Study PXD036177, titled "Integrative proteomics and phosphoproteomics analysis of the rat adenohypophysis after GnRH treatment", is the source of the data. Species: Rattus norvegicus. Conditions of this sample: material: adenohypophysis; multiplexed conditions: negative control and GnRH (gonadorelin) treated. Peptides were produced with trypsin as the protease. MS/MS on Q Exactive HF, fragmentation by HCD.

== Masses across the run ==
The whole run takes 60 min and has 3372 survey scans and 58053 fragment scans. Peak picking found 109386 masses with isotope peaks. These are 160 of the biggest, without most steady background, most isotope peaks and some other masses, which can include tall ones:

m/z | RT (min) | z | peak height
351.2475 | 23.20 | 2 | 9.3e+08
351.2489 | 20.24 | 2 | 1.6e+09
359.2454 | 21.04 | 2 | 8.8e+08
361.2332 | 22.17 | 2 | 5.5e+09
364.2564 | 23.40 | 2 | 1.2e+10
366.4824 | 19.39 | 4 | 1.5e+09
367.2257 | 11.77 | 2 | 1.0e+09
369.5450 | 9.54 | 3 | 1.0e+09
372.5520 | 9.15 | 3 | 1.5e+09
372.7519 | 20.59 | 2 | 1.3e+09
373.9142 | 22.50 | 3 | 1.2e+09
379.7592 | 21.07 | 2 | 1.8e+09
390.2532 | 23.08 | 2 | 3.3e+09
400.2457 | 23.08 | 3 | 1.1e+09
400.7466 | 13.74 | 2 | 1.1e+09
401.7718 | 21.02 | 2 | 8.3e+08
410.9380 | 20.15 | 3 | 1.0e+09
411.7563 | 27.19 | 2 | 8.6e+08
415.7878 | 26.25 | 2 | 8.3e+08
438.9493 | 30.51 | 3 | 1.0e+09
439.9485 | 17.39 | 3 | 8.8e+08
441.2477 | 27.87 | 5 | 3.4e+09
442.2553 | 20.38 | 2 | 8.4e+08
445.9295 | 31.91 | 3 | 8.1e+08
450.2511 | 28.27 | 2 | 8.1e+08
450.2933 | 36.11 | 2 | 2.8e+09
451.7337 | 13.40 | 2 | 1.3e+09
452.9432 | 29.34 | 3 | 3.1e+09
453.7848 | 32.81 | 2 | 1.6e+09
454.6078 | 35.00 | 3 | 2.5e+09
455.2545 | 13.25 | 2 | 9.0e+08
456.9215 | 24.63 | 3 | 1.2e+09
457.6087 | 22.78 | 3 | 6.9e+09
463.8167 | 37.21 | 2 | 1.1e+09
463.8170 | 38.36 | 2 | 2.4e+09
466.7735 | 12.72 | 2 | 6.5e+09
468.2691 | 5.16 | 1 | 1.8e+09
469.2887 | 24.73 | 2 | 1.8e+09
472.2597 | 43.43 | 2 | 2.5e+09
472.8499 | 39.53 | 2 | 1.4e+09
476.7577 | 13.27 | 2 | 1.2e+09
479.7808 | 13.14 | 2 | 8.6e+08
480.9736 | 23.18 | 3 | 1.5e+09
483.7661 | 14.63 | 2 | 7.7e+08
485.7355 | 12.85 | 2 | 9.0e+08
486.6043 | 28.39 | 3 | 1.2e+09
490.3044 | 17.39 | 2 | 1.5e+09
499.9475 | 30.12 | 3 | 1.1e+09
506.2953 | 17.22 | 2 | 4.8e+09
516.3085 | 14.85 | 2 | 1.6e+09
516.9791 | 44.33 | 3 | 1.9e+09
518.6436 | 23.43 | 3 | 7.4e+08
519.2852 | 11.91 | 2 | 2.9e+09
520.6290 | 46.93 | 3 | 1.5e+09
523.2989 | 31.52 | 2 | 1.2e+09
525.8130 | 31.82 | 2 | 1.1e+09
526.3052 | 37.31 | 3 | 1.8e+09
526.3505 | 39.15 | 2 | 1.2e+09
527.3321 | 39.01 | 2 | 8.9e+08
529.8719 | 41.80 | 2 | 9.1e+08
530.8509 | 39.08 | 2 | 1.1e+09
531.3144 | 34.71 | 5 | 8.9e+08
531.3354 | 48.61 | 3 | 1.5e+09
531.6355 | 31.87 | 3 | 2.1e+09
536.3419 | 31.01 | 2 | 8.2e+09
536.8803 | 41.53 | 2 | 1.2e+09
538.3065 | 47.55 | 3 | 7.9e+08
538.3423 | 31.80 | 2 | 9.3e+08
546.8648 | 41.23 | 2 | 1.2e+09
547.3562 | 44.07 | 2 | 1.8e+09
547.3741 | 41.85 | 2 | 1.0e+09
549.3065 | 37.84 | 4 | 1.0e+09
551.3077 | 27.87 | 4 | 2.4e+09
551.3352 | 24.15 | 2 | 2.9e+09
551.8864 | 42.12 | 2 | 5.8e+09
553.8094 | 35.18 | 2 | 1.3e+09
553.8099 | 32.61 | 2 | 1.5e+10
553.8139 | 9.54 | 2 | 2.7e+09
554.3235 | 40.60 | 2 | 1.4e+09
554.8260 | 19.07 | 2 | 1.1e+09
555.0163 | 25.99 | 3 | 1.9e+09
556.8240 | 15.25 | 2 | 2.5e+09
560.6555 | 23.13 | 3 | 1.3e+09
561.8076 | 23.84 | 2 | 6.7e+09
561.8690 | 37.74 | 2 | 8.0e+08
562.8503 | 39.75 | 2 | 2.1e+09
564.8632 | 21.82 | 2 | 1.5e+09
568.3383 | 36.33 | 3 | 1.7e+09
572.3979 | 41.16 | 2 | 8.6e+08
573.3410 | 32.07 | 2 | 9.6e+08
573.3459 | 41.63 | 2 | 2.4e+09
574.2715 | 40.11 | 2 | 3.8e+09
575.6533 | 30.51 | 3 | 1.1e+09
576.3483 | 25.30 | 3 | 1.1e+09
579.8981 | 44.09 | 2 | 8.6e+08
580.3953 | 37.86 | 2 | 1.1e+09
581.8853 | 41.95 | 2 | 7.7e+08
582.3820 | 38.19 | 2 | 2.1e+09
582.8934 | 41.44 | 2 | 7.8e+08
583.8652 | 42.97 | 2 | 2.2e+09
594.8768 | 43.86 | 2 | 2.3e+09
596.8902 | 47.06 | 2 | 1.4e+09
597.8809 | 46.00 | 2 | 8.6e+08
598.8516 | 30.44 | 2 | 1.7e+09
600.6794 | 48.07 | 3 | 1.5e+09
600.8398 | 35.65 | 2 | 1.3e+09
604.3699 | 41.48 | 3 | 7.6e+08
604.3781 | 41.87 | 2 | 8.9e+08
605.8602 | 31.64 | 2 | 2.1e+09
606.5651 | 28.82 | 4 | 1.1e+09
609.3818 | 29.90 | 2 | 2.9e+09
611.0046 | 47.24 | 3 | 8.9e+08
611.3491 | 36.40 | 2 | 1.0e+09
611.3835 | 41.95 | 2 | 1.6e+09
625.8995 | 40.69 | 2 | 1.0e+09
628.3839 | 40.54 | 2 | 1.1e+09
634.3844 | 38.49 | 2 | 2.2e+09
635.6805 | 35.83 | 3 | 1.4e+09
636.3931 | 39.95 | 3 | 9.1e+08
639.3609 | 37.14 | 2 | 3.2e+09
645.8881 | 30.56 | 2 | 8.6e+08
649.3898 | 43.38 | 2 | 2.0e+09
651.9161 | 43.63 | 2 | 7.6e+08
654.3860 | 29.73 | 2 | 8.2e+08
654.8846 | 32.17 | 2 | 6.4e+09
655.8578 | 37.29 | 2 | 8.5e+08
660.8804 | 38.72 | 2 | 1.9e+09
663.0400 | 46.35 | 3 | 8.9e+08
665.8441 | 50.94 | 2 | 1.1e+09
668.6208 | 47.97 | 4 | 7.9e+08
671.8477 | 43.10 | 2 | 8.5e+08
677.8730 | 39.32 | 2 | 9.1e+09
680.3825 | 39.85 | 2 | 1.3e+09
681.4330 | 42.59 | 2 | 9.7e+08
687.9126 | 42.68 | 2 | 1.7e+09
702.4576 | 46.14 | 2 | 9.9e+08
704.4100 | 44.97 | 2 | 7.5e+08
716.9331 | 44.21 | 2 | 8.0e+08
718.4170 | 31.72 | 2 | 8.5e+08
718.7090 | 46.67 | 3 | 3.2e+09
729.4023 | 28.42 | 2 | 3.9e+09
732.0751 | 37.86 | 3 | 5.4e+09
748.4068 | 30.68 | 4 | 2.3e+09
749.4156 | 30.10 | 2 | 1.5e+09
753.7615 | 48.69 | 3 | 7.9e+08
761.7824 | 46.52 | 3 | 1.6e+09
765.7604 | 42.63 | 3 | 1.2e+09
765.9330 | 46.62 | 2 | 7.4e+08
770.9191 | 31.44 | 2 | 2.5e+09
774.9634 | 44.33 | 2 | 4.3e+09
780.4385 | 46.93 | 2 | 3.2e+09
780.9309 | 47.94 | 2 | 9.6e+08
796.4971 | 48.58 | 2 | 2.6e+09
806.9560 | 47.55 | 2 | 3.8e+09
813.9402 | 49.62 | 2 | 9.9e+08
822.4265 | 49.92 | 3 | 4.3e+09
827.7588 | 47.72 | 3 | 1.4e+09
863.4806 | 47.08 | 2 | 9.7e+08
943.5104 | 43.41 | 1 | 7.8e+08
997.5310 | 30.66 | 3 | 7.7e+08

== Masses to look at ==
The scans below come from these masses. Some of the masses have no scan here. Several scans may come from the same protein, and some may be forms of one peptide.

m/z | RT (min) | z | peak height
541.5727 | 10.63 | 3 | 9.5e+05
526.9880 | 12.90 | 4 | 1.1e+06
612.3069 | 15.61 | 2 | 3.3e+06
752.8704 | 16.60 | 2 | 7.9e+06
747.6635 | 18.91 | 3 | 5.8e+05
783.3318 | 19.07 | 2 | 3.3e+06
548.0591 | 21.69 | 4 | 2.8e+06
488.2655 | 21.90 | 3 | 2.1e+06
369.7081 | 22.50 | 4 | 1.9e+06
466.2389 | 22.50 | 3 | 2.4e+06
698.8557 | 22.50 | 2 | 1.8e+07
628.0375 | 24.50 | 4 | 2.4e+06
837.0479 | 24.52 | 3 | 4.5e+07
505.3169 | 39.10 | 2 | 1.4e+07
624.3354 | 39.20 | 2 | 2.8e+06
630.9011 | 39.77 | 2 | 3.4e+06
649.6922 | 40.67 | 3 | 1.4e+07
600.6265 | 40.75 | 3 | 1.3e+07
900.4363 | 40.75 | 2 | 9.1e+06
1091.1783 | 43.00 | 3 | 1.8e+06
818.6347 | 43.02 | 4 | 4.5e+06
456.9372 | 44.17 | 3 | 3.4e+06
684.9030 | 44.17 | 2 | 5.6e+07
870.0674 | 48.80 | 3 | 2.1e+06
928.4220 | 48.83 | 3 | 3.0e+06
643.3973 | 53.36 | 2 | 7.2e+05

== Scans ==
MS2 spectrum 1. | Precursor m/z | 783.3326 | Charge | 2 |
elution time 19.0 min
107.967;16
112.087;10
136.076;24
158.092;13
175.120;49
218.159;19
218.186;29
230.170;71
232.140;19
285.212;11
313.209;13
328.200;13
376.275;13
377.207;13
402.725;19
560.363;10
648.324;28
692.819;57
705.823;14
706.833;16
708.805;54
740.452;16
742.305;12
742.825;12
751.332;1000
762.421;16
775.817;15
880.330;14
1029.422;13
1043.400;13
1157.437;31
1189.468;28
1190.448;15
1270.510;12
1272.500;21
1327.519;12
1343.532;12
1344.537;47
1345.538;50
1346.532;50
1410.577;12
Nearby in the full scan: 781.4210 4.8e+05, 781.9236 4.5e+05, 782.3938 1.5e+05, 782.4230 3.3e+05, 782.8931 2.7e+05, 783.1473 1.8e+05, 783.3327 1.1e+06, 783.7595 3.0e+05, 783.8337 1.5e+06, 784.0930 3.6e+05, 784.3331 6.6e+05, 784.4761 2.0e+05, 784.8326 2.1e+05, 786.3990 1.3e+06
Best candidate: [TMT6plex]-M[Oxidation]C[Carbamidomethyl]C[Carbamidomethyl]C[Carbamidomethyl]SYNIGR
Reliability: 90%
Source protein: Fibrillin-1 (Fbn1, A6HPX0)
Ion assignments:
mz,ion
751.33,parent-CH4SO 2+
230.17,intact tag
175.12,y1
1157.44,b7-CH4SO
1189.47,y9
136.08,imm(Y)
232.14,y2
880.33,b5-CH4SO
1043.40,b6-CH4SO
158.09,y1-NH3
377.21,b1
1029.42,y8
328.20,y3-NH3
112.09,imm(R-NH3)

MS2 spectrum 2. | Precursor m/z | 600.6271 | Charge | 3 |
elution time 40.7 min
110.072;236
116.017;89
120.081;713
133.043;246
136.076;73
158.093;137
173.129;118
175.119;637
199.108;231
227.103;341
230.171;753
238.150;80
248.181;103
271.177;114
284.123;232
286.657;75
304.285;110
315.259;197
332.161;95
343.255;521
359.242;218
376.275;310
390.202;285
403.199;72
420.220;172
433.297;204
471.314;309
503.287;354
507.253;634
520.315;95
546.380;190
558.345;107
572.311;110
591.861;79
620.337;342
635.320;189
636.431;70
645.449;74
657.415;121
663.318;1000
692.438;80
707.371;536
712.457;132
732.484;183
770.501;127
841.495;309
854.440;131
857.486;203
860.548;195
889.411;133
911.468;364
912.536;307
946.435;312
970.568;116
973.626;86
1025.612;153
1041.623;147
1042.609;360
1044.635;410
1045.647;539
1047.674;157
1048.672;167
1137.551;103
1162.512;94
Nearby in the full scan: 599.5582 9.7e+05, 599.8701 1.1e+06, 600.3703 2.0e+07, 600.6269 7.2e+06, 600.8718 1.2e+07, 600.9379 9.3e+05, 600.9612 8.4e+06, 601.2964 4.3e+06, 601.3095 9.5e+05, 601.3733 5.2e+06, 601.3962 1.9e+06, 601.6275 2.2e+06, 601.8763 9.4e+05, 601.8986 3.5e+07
Best candidate: [TMT6plex]-C[Carbamidomethyl]LC[Carbamidomethyl]PEGFSLSSTGR
Reliability: 99%
Source protein: Fibrillin-1 (Fbn1, A6HPX0)
Ion assignments:
mz,ion
663.32,b3
230.17,intact tag
120.08,imm(F)
175.12,y1
507.25,y5
707.37,y7
911.47,y9
503.29,b2
620.34,y6
227.10,int. PE
946.44,b6
390.20,b1
133.04,imm(C(cam))
284.12,int. PEG
199.11,int. PE-CO
635.32,a3
420.22,y4
158.09,y1-NH3
889.41,b5
854.44,y8
1137.55,y11
403.20,y4-NH3

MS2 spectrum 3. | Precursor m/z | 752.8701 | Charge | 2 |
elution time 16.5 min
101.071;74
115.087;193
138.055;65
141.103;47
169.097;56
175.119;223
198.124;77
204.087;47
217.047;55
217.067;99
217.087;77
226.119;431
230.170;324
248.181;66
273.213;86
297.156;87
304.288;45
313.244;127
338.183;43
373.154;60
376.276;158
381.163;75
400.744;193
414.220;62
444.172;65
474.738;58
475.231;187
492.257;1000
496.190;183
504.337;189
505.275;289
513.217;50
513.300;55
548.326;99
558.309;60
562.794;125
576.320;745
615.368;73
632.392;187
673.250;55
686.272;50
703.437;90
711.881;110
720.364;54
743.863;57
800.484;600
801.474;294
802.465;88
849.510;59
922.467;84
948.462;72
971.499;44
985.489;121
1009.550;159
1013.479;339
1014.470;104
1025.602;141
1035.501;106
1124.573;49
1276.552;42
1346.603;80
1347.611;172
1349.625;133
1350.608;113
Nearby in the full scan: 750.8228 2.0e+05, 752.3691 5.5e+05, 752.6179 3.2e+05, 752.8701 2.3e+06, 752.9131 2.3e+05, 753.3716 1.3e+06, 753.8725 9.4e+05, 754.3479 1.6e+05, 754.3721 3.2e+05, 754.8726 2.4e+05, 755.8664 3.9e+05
Best candidate: [TMT6plex]-C[Trioxidation]DC[Carbamidomethyl]K[TMT6plex]PGYR
Reliability: 90%
Source protein: Fibrillin-1 (Fbn1, A6HPX0)
Ion assignments:
mz,ion
492.26,y4
1013.48,b4
230.17,intact tag
505.28,y6 2+
175.12,y1
475.23,y4-NH3
496.19,b2
1009.55,y6
562.79,y7 2+
985.49,a4
381.16,b1
849.51,y5
743.86,parent-H2O 2+
1124.57,y7
338.18,y2

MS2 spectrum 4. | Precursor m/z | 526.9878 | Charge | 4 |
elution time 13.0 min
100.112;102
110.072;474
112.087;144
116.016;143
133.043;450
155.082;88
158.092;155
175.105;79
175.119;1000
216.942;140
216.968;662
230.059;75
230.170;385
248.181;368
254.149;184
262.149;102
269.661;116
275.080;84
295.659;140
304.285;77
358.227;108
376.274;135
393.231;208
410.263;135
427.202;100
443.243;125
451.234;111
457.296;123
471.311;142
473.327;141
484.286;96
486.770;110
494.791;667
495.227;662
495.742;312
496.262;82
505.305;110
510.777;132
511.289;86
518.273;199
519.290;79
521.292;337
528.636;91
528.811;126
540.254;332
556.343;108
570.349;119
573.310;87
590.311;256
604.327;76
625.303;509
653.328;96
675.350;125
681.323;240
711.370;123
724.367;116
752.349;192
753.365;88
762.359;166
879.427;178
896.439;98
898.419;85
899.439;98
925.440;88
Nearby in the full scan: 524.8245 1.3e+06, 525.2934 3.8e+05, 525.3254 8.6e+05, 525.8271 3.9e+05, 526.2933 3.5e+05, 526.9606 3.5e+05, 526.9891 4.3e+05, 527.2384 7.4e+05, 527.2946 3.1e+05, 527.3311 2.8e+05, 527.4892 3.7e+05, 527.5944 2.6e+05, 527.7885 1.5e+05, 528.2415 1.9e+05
Best candidate: [TMT6plex]-YQC[Carbamidomethyl]AC[Carbamidomethyl]NPGYHPTHDR
Reliability: 99%
Source protein: Fibrillin-1 (Fbn1, A6HPX0)
Ion assignments:
mz,ion
175.12,y1
625.30,y5
110.07,imm(H)
133.04,imm(C(cam))
230.17,intact tag
521.29,b2
540.25,y9 2+
681.32,b3
393.23,b1
752.35,b4
762.36,y6
158.09,y1-NH3
112.09,imm(R-NH3)
724.37,a4
427.20,y3
653.33,a3
925.44,y7

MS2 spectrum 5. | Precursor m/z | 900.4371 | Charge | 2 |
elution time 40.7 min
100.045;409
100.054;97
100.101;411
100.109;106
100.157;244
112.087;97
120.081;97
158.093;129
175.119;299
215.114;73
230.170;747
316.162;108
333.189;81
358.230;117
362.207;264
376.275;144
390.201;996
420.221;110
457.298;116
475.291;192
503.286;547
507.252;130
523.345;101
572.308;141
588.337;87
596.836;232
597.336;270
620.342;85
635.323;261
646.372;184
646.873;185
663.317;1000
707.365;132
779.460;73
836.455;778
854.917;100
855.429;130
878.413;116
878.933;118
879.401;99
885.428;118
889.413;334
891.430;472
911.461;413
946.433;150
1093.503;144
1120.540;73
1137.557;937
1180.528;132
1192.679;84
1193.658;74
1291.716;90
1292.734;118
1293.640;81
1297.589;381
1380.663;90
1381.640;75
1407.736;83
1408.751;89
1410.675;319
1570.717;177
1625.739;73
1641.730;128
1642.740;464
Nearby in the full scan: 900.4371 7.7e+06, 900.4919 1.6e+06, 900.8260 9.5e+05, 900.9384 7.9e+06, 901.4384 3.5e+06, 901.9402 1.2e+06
The same neutral mass as scan 2, in a different charge state and at about the same time. The peaks in common include scan 2's b6, y1, y4, y5, y6, y7, y9 and y11.
Best candidate: [TMT6plex]-C[Carbamidomethyl]LC[Carbamidomethyl]PEGFSLSSTGR
Reliability: 99%
Source protein: Fibrillin-1 (Fbn1, A6HPX0)
Ion assignments:
mz,ion
663.32,b3
390.20,b1
1137.56,y11
230.17,intact tag
503.29,b2
891.43,parent-H2O 2+
911.46,y9
1297.59,y12
889.41,b5
1410.68,y13
175.12,y1
362.21,a1
635.32,a3
475.29,a2
946.43,b6
1093.50,b7
707.37,y7
1180.53,b8
507.25,y5
158.09,y1-NH3
420.22,y4
316.16,y3-NH3
112.09,imm(R-NH3)
120.08,imm(F)
1380.66,b10
620.34,y6
333.19,y3
1625.74,b13
215.11,y2-NH3
1120.54,y11-NH3

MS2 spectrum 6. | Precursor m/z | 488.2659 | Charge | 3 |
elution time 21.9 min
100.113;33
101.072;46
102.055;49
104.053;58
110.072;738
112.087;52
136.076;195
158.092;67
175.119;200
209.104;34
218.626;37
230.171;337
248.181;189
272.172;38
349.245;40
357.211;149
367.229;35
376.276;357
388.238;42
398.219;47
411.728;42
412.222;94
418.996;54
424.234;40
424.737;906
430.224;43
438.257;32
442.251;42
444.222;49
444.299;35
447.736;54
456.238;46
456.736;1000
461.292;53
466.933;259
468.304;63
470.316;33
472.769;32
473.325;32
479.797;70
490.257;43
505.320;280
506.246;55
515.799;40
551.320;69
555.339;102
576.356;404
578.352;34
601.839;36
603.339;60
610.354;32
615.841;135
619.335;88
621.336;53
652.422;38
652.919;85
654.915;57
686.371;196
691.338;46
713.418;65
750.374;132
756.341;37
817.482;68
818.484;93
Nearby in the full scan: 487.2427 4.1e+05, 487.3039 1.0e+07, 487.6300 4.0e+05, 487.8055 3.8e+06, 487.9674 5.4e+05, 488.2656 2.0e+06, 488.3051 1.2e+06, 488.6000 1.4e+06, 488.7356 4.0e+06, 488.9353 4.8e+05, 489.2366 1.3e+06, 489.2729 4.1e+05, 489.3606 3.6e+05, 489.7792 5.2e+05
Best candidate: [TMT6plex]-M[Oxidation]ELMHAEK[TMT6plex]
Reliability: 60%
Competing matches: [TMT6plex]-MELM[Oxidation]HAEK[TMT6plex] - 35%
The doubt is over which residue is modified.
Source protein: UTP6 small subunit processome component (Utp6, F1M805)
Ion assignments (first sequence):
mz,ion
110.07,imm(H)
576.36,y3
376.28,y1
230.17,intact tag
505.32,y2
466.93,parent-CH4SO 3+
686.37,b4-CH4SO
357.21,y4 2+
750.37,b4
555.34,b3-CH4SO
619.34,b3
713.42,y4
104.05,imm(M)
506.25,b2
444.22,b5 2+
102.06,imm(E)
442.25,b2-CH4SO

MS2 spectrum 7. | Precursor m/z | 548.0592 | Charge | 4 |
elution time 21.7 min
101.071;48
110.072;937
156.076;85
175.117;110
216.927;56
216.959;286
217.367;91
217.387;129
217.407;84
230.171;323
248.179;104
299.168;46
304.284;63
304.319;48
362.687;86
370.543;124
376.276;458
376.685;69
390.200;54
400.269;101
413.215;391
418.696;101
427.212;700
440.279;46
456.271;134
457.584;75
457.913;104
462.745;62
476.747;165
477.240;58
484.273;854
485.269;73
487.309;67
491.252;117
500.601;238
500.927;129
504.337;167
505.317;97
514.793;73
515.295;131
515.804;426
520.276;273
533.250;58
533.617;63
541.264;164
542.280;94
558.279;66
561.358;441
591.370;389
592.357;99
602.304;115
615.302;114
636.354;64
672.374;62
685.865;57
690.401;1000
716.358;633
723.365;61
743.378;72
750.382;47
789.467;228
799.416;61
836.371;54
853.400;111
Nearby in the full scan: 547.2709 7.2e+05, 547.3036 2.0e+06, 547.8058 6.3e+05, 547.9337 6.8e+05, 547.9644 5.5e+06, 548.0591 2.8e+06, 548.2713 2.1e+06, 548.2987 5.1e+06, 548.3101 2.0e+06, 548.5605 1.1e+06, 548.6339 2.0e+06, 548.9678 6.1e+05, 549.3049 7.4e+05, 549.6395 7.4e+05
Best candidate: [TMT6plex]-C[Carbamidomethyl]PAGHK[TMT6plex]FNEVSQK[TMT6plex]
Reliability: 99%
Source protein: Fibrillin-1 (Fbn1, A6HPX0)
Ion assignments:
mz,ion
110.07,imm(H)
376.28,y1
591.37,y3
230.17,intact tag
500.60,b9 3+
504.34,y2
370.54,b6 3+
615.30,b4
457.58,b8 3+
376.69,b5 2+
487.31,y2-NH3
558.28,b3
533.62,b10 3+
685.87,b8 2+
390.20,b1
101.07,imm(Q)
750.38,b9 2+

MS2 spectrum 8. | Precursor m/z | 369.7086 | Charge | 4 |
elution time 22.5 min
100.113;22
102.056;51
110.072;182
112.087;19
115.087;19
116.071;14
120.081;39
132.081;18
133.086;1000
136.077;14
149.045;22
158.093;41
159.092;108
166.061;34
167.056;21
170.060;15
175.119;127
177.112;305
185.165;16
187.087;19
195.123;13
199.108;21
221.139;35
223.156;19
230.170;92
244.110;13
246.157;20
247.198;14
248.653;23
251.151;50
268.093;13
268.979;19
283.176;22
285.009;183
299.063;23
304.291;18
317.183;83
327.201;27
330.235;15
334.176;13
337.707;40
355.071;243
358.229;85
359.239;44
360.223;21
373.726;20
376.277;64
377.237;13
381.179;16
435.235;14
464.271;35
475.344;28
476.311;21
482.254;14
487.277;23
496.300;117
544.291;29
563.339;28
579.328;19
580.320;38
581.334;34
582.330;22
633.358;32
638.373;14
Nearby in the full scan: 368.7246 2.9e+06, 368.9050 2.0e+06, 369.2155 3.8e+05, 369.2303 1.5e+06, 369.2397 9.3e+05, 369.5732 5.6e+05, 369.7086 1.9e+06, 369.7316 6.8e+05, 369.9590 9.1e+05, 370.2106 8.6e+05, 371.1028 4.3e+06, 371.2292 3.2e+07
Best candidate: [TMT6plex]-QEGWIHHLAR
Reliability: 99%
Source protein: Cryptochrome-2 (Cry2, Q923I8) (or a close relative)
Ion assignments:
mz,ion
110.07,imm(H)
175.12,y1
496.30,y4
159.09,imm(W)
230.17,intact tag
358.23,b1
317.18,y5 2+
102.06,imm(E)
359.24,y3
158.09,y1-NH3
633.36,y5
544.29,b3
248.65,y4 2+
487.28,b2
246.16,y2
373.73,y6 2+
112.09,imm(R-NH3)
330.24,a1

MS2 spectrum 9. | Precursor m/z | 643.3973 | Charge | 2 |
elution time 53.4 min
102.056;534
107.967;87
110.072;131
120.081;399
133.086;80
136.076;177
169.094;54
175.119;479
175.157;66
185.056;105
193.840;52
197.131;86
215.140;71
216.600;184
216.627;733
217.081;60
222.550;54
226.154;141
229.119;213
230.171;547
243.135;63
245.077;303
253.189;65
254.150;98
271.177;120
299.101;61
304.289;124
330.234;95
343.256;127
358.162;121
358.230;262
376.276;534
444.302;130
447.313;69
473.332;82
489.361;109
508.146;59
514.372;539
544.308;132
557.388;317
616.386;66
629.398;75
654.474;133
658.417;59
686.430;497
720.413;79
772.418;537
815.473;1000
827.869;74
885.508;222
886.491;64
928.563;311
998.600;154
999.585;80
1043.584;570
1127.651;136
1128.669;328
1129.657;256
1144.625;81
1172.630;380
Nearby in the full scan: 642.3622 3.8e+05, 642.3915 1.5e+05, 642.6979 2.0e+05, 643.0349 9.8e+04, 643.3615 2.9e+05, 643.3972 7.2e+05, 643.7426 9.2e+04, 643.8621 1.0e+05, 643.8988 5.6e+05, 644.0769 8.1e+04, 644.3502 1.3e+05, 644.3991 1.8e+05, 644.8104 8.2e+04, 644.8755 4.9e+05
Best candidate: [TMT6plex]-QWIDLLLR
Reliability: 99%
Source protein: UTP6 small subunit processome component (Utp6, F1M805)
Ion assignments:
mz,ion
230.17,intact tag
514.37,y4
772.42,b4
175.12,y1
928.56,y7
358.23,b1
885.51,b5
998.60,b6
544.31,b2
271.18,y2-NH3
330.23,a1
629.40,y5

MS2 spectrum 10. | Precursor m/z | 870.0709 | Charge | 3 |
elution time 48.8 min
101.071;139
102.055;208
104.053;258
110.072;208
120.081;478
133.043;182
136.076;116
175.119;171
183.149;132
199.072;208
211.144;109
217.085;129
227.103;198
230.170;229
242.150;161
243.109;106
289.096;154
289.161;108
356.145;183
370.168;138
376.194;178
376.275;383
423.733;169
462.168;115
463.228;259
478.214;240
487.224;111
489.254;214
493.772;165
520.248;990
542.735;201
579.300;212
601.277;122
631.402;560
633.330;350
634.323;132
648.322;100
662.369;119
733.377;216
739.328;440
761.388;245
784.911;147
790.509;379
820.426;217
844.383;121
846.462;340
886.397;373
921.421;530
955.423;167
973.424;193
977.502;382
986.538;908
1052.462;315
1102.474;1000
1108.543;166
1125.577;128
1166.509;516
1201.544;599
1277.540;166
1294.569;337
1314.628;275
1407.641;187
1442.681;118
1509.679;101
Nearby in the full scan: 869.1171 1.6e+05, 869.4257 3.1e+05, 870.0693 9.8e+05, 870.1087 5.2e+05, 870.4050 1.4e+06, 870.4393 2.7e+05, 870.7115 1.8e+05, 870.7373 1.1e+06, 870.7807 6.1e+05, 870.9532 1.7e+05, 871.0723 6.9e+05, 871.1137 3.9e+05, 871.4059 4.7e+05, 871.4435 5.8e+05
Best candidate: [TMT6plex]-EGYC[Carbamidomethyl]FSEVLQNMC[Carbamidomethyl]QIGSSNR
Reliability: 90%
Source protein: Fibrillin-1 (Fbn1, A6HPX0)
Ion assignments:
mz,ion
1102.47,b7
520.25,y5
1201.54,b8
921.42,y8
1166.51,y10
120.08,imm(F)
739.33,b4
886.40,b5
633.33,y6
1294.57,y11
1052.46,y9
1314.63,b9
463.23,y4
104.05,imm(M)
761.39,y7
230.17,intact tag
579.30,b3
102.06,imm(E)
973.42,b6
1407.64,y12
133.04,imm(C(cam))
376.19,y3
175.12,y1
955.42,b6-H2O
1277.54,y11-NH3
242.15,int. LQ
289.10,int. C[Carbamidomethyl]Q
101.07,imm(Q)
1442.68,b10
136.08,imm(Y)
289.16,y2
243.11,int. QN

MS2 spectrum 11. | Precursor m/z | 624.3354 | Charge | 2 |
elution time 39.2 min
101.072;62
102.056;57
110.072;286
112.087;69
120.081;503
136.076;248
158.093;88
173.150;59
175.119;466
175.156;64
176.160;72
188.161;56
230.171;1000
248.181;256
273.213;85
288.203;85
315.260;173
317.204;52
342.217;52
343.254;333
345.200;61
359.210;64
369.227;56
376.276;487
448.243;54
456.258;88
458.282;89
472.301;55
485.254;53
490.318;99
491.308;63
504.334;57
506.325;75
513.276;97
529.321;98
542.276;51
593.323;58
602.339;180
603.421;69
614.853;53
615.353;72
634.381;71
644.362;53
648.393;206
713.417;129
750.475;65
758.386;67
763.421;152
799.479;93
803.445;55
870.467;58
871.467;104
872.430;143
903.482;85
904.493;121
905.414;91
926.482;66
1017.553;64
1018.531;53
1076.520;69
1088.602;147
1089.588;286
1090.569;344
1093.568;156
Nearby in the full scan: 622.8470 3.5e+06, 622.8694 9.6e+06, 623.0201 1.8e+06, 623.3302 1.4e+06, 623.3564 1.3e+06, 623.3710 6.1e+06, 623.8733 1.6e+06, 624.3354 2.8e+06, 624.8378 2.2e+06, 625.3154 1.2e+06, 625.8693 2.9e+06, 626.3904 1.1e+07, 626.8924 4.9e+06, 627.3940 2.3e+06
Best candidate: [TMT6plex]-LYQEYFR
Reliability: 95%
Source protein: UTP6 small subunit processome component (Utp6, F1M805)
Ion assignments:
mz,ion
230.17,intact tag
120.08,imm(F)
175.12,y1
343.25,b1
136.08,imm(Y)
315.26,a1
763.42,b4
905.41,y6
158.09,y1-NH3
506.33,b2
634.38,b3
112.09,imm(R-NH3)
926.48,b5
101.07,imm(Q)
102.06,imm(E)
485.25,y3

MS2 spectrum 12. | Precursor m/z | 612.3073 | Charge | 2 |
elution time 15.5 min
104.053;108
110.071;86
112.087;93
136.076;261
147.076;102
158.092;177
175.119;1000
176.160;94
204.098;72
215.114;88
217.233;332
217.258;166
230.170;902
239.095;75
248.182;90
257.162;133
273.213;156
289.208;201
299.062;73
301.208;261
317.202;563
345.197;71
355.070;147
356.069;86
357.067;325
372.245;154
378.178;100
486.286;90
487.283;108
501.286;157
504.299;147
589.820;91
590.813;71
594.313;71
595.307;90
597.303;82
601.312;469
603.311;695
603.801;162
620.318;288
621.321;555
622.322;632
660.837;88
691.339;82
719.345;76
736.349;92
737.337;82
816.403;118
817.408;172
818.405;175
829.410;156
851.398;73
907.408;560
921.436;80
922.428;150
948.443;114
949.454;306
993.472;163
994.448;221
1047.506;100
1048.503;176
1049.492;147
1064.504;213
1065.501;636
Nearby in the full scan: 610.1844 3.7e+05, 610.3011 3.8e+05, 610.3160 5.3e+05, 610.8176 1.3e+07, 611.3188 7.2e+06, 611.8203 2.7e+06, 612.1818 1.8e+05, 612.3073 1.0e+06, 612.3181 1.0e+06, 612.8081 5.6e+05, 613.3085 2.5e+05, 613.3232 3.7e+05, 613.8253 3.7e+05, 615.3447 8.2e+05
Best candidate: [TMT6plex]-SPSPC[Carbamidomethyl]AYGR
Reliability: 90%
Source protein: Latent-transforming growth factor beta-binding protein 4 (Ltbp4, D4A917)
Ion assignments:
mz,ion
175.12,y1
230.17,intact tag
317.20,b1
907.41,y8
136.08,imm(Y)
289.21,a1
158.09,y1-NH3
501.29,b3
829.41,b6
1049.49,b8
378.18,y3-NH3
112.09,imm(R-NH3)
215.11,y2-NH3

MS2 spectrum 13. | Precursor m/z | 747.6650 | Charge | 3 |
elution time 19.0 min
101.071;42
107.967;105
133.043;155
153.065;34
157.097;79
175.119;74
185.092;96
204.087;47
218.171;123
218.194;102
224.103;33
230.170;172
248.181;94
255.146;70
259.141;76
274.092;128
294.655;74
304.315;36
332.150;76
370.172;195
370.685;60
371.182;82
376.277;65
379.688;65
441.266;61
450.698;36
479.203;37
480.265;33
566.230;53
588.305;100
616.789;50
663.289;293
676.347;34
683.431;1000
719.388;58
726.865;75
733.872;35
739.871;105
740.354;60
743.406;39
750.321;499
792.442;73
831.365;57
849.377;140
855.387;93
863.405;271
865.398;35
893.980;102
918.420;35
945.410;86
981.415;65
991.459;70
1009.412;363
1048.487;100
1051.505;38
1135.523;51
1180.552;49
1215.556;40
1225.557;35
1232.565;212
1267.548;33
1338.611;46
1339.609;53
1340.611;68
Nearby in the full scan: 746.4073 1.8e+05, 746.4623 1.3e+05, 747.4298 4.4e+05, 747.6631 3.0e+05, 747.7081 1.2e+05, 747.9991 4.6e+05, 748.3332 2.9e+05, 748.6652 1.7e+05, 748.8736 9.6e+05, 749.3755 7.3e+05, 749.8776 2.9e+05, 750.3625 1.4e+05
Best candidate: [TMT6plex]-PNM[Oxidation]C[Carbamidomethyl]TC[Carbamidomethyl]PSGQISPSC[Carbamidomethyl]GSR
Reliability: 98%
Source protein: Fibrillin-1 (Fbn1, A6HPX0)
Ion assignments:
mz,ion
750.32,y7
1009.41,b6
663.29,y6
863.41,y8
1232.57,y12
370.17,int. PSGQ
230.17,intact tag
133.04,imm(C(cam))
849.38,b5
1048.49,y10
588.31,b3
945.41,b6-CH4SO
332.15,y6 2+
175.12,y1
991.46,y9
981.42,a6
441.27,b2
831.37,b5-H2O
566.23,y5
1135.52,y11
616.79,y12 2+
101.07,imm(Q)
1215.56,y12-NH3
479.20,y4

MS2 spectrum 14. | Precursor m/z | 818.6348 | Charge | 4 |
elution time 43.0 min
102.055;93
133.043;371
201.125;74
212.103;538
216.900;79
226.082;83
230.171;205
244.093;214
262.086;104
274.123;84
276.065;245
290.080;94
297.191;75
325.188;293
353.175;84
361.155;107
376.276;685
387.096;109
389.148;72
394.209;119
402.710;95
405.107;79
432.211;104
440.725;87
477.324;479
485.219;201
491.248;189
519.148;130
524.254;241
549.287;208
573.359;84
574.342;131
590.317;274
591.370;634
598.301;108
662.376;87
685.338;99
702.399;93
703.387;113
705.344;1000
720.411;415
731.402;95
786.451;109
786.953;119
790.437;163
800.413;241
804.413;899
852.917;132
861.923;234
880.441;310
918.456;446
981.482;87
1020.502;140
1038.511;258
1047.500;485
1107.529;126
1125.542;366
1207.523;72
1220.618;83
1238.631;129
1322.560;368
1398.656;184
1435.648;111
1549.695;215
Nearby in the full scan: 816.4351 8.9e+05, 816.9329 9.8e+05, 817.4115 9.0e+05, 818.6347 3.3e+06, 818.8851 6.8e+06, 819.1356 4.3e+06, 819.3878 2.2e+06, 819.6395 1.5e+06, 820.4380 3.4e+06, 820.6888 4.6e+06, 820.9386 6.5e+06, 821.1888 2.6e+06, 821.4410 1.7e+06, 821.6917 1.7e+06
Best candidate: [TMT6plex]-TC[Carbamidomethyl]VDVNEC[Carbamidomethyl]DLNPNIC[Carbamidomethyl]LSGTC[Carbamidomethyl]ENTK[TMT6plex]
Reliability: 99%
Source protein: Fibrillin-1 (Fbn1, A6HPX0)
Ion assignments:
mz,ion
705.34,b4
804.41,b5
376.28,y1
591.37,y3
212.10,int. NP
1047.50,b7
477.32,y2
918.46,b6
720.41,y4
133.04,imm(C(cam))
1322.56,b9
1125.54,y8
880.44,y5
325.19,int. LNP
590.32,b3
1038.51,y7
276.07,int. C[Carbamidomethyl]D
861.92,y13 2+
1549.70,b11
244.09,int. NE
230.17,intact tag
485.22,int. PNIC[Carbamidomethyl]
491.25,b2
1398.66,y10
1020.50,y7-H2O
852.92,y13-H2O 2+
574.34,y3-NH3
519.15,int. NEC[Carbamidomethyl]D
1238.63,y9
1107.53,y8-H2O
703.39,y4-NH3
1435.65,b10
387.10,int. EC[Carbamidomethyl]D-H2O
598.30,int. PNIC[Carbamidomethyl]L
361.16,int. C[Carbamidomethyl]LS
262.09,int. TC[Carbamidomethyl]
432.21,y5-NH3 2+
685.34,int. PNIC[Carbamidomethyl]LS
290.08,int. EC[Carbamidomethyl]
702.40,y4-H2O
102.06,imm(E)
440.73,y5 2+
981.48,y6
274.12,int. IC[Carbamidomethyl]
573.36,y3-H2O
226.08,int. NE-H2O
1220.62,y9-H2O
405.11,int. EC[Carbamidomethyl]D
201.13,int. LS
1207.52,b8
389.15,int. C[Carbamidomethyl]DL

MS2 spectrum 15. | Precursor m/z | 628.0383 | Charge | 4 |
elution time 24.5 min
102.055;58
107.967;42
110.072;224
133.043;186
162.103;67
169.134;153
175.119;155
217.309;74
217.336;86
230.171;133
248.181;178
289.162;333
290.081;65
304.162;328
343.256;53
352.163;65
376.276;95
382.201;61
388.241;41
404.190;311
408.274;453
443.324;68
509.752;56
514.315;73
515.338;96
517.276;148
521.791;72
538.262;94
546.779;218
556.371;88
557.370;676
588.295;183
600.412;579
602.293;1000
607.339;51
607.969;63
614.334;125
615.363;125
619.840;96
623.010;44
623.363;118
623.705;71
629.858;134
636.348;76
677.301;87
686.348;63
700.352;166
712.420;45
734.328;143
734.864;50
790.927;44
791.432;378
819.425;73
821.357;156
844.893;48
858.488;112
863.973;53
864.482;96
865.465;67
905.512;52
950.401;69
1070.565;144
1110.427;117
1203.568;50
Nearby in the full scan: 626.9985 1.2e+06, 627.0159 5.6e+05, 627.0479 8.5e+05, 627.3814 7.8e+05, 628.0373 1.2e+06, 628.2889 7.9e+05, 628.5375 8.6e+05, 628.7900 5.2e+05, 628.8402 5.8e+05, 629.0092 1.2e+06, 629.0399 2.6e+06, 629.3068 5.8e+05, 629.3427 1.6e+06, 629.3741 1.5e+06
Best candidate: [TMT6plex]-GYIGTHC[Carbamidomethyl]GQPVC[Carbamidomethyl]ESGC[Carbamidomethyl]LN[Deamidated]GGR
Reliability: 99%
Source protein: Fibrillin-1 (Fbn1, A6HPX0)
Ion assignments:
mz,ion
602.29,b9 2+
289.16,y3
404.19,y4
110.07,imm(H)
133.04,imm(C(cam))
700.35,b11 2+
821.36,y8
175.12,y1
517.28,y5
734.33,y7
230.17,intact tag
1110.43,y10
538.26,b8 2+
677.30,y6
950.40,y9
102.06,imm(E)
509.75,b7 2+
1203.57,b9
844.89,b13 2+

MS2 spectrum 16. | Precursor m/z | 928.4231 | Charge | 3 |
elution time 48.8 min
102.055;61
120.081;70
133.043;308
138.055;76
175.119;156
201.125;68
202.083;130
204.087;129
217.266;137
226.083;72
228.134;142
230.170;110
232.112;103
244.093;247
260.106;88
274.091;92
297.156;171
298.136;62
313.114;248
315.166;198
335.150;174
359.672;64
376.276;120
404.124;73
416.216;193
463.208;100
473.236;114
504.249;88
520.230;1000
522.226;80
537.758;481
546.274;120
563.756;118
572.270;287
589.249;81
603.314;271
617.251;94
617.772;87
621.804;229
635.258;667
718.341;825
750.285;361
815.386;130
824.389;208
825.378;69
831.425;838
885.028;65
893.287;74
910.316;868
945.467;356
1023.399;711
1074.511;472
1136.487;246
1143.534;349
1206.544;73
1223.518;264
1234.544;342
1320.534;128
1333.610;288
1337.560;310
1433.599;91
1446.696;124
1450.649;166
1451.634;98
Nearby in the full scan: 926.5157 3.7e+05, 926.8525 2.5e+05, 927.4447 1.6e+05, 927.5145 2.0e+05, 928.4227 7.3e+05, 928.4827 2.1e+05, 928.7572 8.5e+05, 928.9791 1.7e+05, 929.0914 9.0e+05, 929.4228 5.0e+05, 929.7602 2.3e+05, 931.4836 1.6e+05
Best candidate: [TMT6plex]-NC[Carbamidomethyl]VDINEC[Carbamidomethyl]VLNSLLC[Carbamidomethyl]DN[Deamidated]GQC[Carbamidomethyl]R
Reliability: 99%
Source protein: Fibrillin-1 (Fbn1, A6HPX0)
Ion assignments:
mz,ion
520.23,y4
910.32,y7
831.43,b5
718.34,b4
1023.40,y8
635.26,y5
1074.51,b7
750.29,y6
945.47,b6
1234.54,b8
1337.56,y11
133.04,imm(C(cam))
1333.61,b9
603.31,b3
1223.52,y10
244.09,int. NE
1136.49,y9
315.17,int. LNS
335.15,y2
297.16,int. LNS-H2O
1450.65,y12
175.12,y1
228.13,int. IN
202.08,int. NS
1320.53,y11-NH3
1446.70,b10
230.17,intact tag
232.11,int. C[Carbamidomethyl]V-CO
463.21,y3
260.11,int. C[Carbamidomethyl]V
504.25,b2
893.29,y7-NH3
1206.54,a8
404.12,int. NEC[Carbamidomethyl]
226.08,int. NE-H2O
201.13,int. SL
102.06,imm(E)

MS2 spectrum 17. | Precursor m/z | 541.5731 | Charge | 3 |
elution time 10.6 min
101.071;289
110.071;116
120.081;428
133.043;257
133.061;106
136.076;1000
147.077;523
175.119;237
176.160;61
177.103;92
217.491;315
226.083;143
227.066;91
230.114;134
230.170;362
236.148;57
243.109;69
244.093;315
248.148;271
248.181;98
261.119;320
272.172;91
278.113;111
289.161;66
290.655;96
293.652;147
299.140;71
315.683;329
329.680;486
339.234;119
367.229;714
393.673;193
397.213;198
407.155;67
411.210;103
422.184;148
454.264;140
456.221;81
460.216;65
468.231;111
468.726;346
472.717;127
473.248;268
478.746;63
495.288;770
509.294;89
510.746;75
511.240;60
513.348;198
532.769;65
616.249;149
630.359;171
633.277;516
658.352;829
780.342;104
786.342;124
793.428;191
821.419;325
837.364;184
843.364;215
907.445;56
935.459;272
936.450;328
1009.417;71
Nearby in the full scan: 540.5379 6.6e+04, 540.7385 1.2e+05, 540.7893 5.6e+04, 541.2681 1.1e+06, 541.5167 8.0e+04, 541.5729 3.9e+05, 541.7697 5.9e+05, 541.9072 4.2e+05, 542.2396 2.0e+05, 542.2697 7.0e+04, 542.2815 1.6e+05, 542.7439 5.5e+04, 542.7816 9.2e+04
Best candidate: [TMT6plex]-HSC[Carbamidomethyl]GDGFC[Carbamidomethyl]SRPN
Reliability: 99%
Source protein: Fibrillin-1 (Fbn1, A6HPX0)
Ion assignments:
mz,ion
367.23,b1
633.28,y5
120.08,imm(F)
230.17,intact tag
473.25,y4
133.04,imm(C(cam))
843.36,b6
393.67,b5 2+
837.36,y7
616.25,y5-NH3
422.18,b6 2+
454.26,b2
230.11,y2
786.34,b5
339.23,a1
110.07,imm(H)
133.06,y1
780.34,y6
456.22,y4-NH3
1009.42,y9

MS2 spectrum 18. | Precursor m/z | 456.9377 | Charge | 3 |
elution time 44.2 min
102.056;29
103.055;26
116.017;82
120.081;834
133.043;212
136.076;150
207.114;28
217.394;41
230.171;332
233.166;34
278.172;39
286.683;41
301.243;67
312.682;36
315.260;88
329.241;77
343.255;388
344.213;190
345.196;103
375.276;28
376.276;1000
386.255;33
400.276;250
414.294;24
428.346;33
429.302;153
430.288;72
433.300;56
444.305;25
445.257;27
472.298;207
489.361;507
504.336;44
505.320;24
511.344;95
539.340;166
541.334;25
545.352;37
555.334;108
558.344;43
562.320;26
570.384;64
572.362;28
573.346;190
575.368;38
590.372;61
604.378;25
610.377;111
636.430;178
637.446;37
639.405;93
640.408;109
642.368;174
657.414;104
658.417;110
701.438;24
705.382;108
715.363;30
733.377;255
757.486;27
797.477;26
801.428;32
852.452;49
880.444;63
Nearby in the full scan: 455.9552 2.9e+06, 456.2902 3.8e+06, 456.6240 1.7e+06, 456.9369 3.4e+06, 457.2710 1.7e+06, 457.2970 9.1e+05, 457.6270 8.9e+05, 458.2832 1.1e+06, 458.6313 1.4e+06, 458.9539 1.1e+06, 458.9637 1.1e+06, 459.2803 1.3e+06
Best candidate: [TMT6plex]-LETC[Carbamidomethyl]FLK[TMT6plex]
Reliability: 99%
Source protein: Fibrillin-1 (Fbn1, A6HPX0)
Ion assignments:
mz,ion
376.28,y1
120.08,imm(F)
489.36,y2
343.26,b1
230.17,intact tag
733.38,b4
133.04,imm(C(cam))
472.30,b2
573.35,b3
636.43,y3
555.33,b3-H2O
705.38,a4
315.26,a1
880.44,b5
852.45,a5
545.35,a3
715.36,b4-H2O
102.06,imm(E)
444.31,a2

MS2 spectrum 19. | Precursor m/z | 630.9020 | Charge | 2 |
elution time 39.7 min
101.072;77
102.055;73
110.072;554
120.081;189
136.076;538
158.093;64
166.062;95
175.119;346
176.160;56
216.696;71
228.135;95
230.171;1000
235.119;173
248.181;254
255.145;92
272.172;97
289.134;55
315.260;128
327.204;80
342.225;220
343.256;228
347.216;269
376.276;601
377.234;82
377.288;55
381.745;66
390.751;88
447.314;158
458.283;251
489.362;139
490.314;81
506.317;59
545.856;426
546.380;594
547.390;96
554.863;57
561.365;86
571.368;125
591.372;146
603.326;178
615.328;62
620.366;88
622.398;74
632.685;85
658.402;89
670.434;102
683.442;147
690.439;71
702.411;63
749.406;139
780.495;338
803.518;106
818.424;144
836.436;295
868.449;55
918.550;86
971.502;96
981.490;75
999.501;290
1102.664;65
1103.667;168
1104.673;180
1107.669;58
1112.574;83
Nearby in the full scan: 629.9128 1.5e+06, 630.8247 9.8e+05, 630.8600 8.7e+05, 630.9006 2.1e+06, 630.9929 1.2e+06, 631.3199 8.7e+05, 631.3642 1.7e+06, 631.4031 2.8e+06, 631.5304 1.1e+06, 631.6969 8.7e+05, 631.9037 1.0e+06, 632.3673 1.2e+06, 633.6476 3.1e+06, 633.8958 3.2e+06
Best candidate: [TMT6plex]-LDLVTNK[TMT6plex]
Reliability: 99%
Source protein: Protein BANP (Banp, A0A8I6A1X0)
Ion assignments:
mz,ion
230.17,intact tag
376.28,y1
458.28,b2
343.26,b1
591.37,y3
315.26,a1
571.37,b3
803.52,y5
670.43,b4
918.55,y6
490.31,y2
622.40,parent-NH3 2+
690.44,y4

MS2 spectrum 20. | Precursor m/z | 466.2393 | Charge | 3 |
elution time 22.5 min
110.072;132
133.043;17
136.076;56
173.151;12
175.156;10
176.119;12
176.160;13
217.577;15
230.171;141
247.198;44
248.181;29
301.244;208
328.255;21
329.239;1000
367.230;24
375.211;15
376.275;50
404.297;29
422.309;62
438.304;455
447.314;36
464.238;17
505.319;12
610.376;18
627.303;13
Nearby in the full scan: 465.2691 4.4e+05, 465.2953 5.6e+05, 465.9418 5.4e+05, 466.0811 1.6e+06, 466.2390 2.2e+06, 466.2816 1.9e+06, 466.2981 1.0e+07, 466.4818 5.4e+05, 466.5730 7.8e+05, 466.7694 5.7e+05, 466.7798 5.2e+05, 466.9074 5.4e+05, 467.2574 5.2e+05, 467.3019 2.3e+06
Best candidate: [TMT6plex]-M[Oxidation]SYC[Carbamidomethyl]YAK[TMT6plex]
Reliability: 90%
Source protein: Fibrillin-1 (Fbn1, A6HPX0)
Ion assignments:
mz,ion
230.17,intact tag
136.08,imm(Y)
376.28,y1
447.31,y2
610.38,y3
133.04,imm(C(cam))
464.24,b2
627.30,b3

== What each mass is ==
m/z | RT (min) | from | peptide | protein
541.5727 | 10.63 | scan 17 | [TMT6plex]-HSC[Carbamidomethyl]GDGFC[Carbamidomethyl]SRPN | Fbn1
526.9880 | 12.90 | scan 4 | [TMT6plex]-YQC[Carbamidomethyl]AC[Carbamidomethyl]NPGYHPTHDR | Fbn1
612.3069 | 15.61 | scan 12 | [TMT6plex]-SPSPC[Carbamidomethyl]AYGR | Ltbp4
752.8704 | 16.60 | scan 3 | [TMT6plex]-C[Trioxidation]DC[Carbamidomethyl]K[TMT6plex]PGYR | Fbn1
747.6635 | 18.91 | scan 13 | [TMT6plex]-PNM[Oxidation]C[Carbamidomethyl]TC[Carbamidomethyl]PSGQISPSC[Carbamidomethyl]GSR | Fbn1
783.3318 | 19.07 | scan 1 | [TMT6plex]-M[Oxidation]C[Carbamidomethyl]C[Carbamidomethyl]C[Carbamidomethyl]SYNIGR | Fbn1
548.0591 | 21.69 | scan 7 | [TMT6plex]-C[Carbamidomethyl]PAGHK[TMT6plex]FNEVSQK[TMT6plex] | Fbn1
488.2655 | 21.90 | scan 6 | [TMT6plex]-M[Oxidation]ELMHAEK[TMT6plex] (site uncertain) | Utp6
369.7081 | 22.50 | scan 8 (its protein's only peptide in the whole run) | [TMT6plex]-QEGWIHHLAR | Cry2 (or a close relative) (rests on one peptide)
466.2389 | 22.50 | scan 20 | [TMT6plex]-M[Oxidation]SYC[Carbamidomethyl]YAK[TMT6plex] | Fbn1
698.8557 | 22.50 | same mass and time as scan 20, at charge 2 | [TMT6plex]-M[Oxidation]SYC[Carbamidomethyl]YAK[TMT6plex] | Fbn1
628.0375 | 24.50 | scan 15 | [TMT6plex]-GYIGTHC[Carbamidomethyl]GQPVC[Carbamidomethyl]ESGC[Carbamidomethyl]LN[Deamidated]GGR | Fbn1
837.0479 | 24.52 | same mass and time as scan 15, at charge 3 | [TMT6plex]-GYIGTHC[Carbamidomethyl]GQPVC[Carbamidomethyl]ESGC[Carbamidomethyl]LN[Deamidated]GGR | Fbn1
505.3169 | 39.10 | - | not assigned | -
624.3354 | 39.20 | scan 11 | [TMT6plex]-LYQEYFR | Utp6
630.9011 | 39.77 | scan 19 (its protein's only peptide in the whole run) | [TMT6plex]-LDLVTNK[TMT6plex] | Banp (rests on one peptide)
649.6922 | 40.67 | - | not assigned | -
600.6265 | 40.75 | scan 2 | [TMT6plex]-C[Carbamidomethyl]LC[Carbamidomethyl]PEGFSLSSTGR | Fbn1
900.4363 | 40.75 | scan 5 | [TMT6plex]-C[Carbamidomethyl]LC[Carbamidomethyl]PEGFSLSSTGR | Fbn1
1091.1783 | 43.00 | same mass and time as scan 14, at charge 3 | [TMT6plex]-TC[Carbamidomethyl]VDVNEC[Carbamidomethyl]DLNPNIC[Carbamidomethyl]LSGTC[Carbamidomethyl]ENTK[TMT6plex] | Fbn1
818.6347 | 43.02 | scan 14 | [TMT6plex]-TC[Carbamidomethyl]VDVNEC[Carbamidomethyl]DLNPNIC[Carbamidomethyl]LSGTC[Carbamidomethyl]ENTK[TMT6plex] | Fbn1
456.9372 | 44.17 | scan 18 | [TMT6plex]-LETC[Carbamidomethyl]FLK[TMT6plex] | Fbn1
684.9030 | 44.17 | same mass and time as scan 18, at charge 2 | [TMT6plex]-LETC[Carbamidomethyl]FLK[TMT6plex] | Fbn1
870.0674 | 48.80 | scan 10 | [TMT6plex]-EGYC[Carbamidomethyl]FSEVLQNMC[Carbamidomethyl]QIGSSNR | Fbn1
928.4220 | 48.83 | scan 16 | [TMT6plex]-NC[Carbamidomethyl]VDINEC[Carbamidomethyl]VLNSLLC[Carbamidomethyl]DN[Deamidated]GQC[Carbamidomethyl]R | Fbn1
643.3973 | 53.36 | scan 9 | [TMT6plex]-QWIDLLLR | Utp6

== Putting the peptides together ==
- Scans 1, 2, 3, 4, 5, 7, 10, 13, 14, 15, 16, 17, 18 and 20: 13 peptides of Fibrillin-1 (Fbn1, A6HPX0). These scans cover residues 87-114, 139-159, 273-285, 763-783, 956-962, 1179-1193, 1278-1301, 1719-1728, 1834-1841, 2039-2052, 2059-2065 and 2337-2356 of its 2872 residues.
- Scans 6, 9 and 11: 3 peptides of UTP6 small subunit processome component (Utp6, F1M805). These scans cover residues 178-192 and 375-382 of its 597 residues.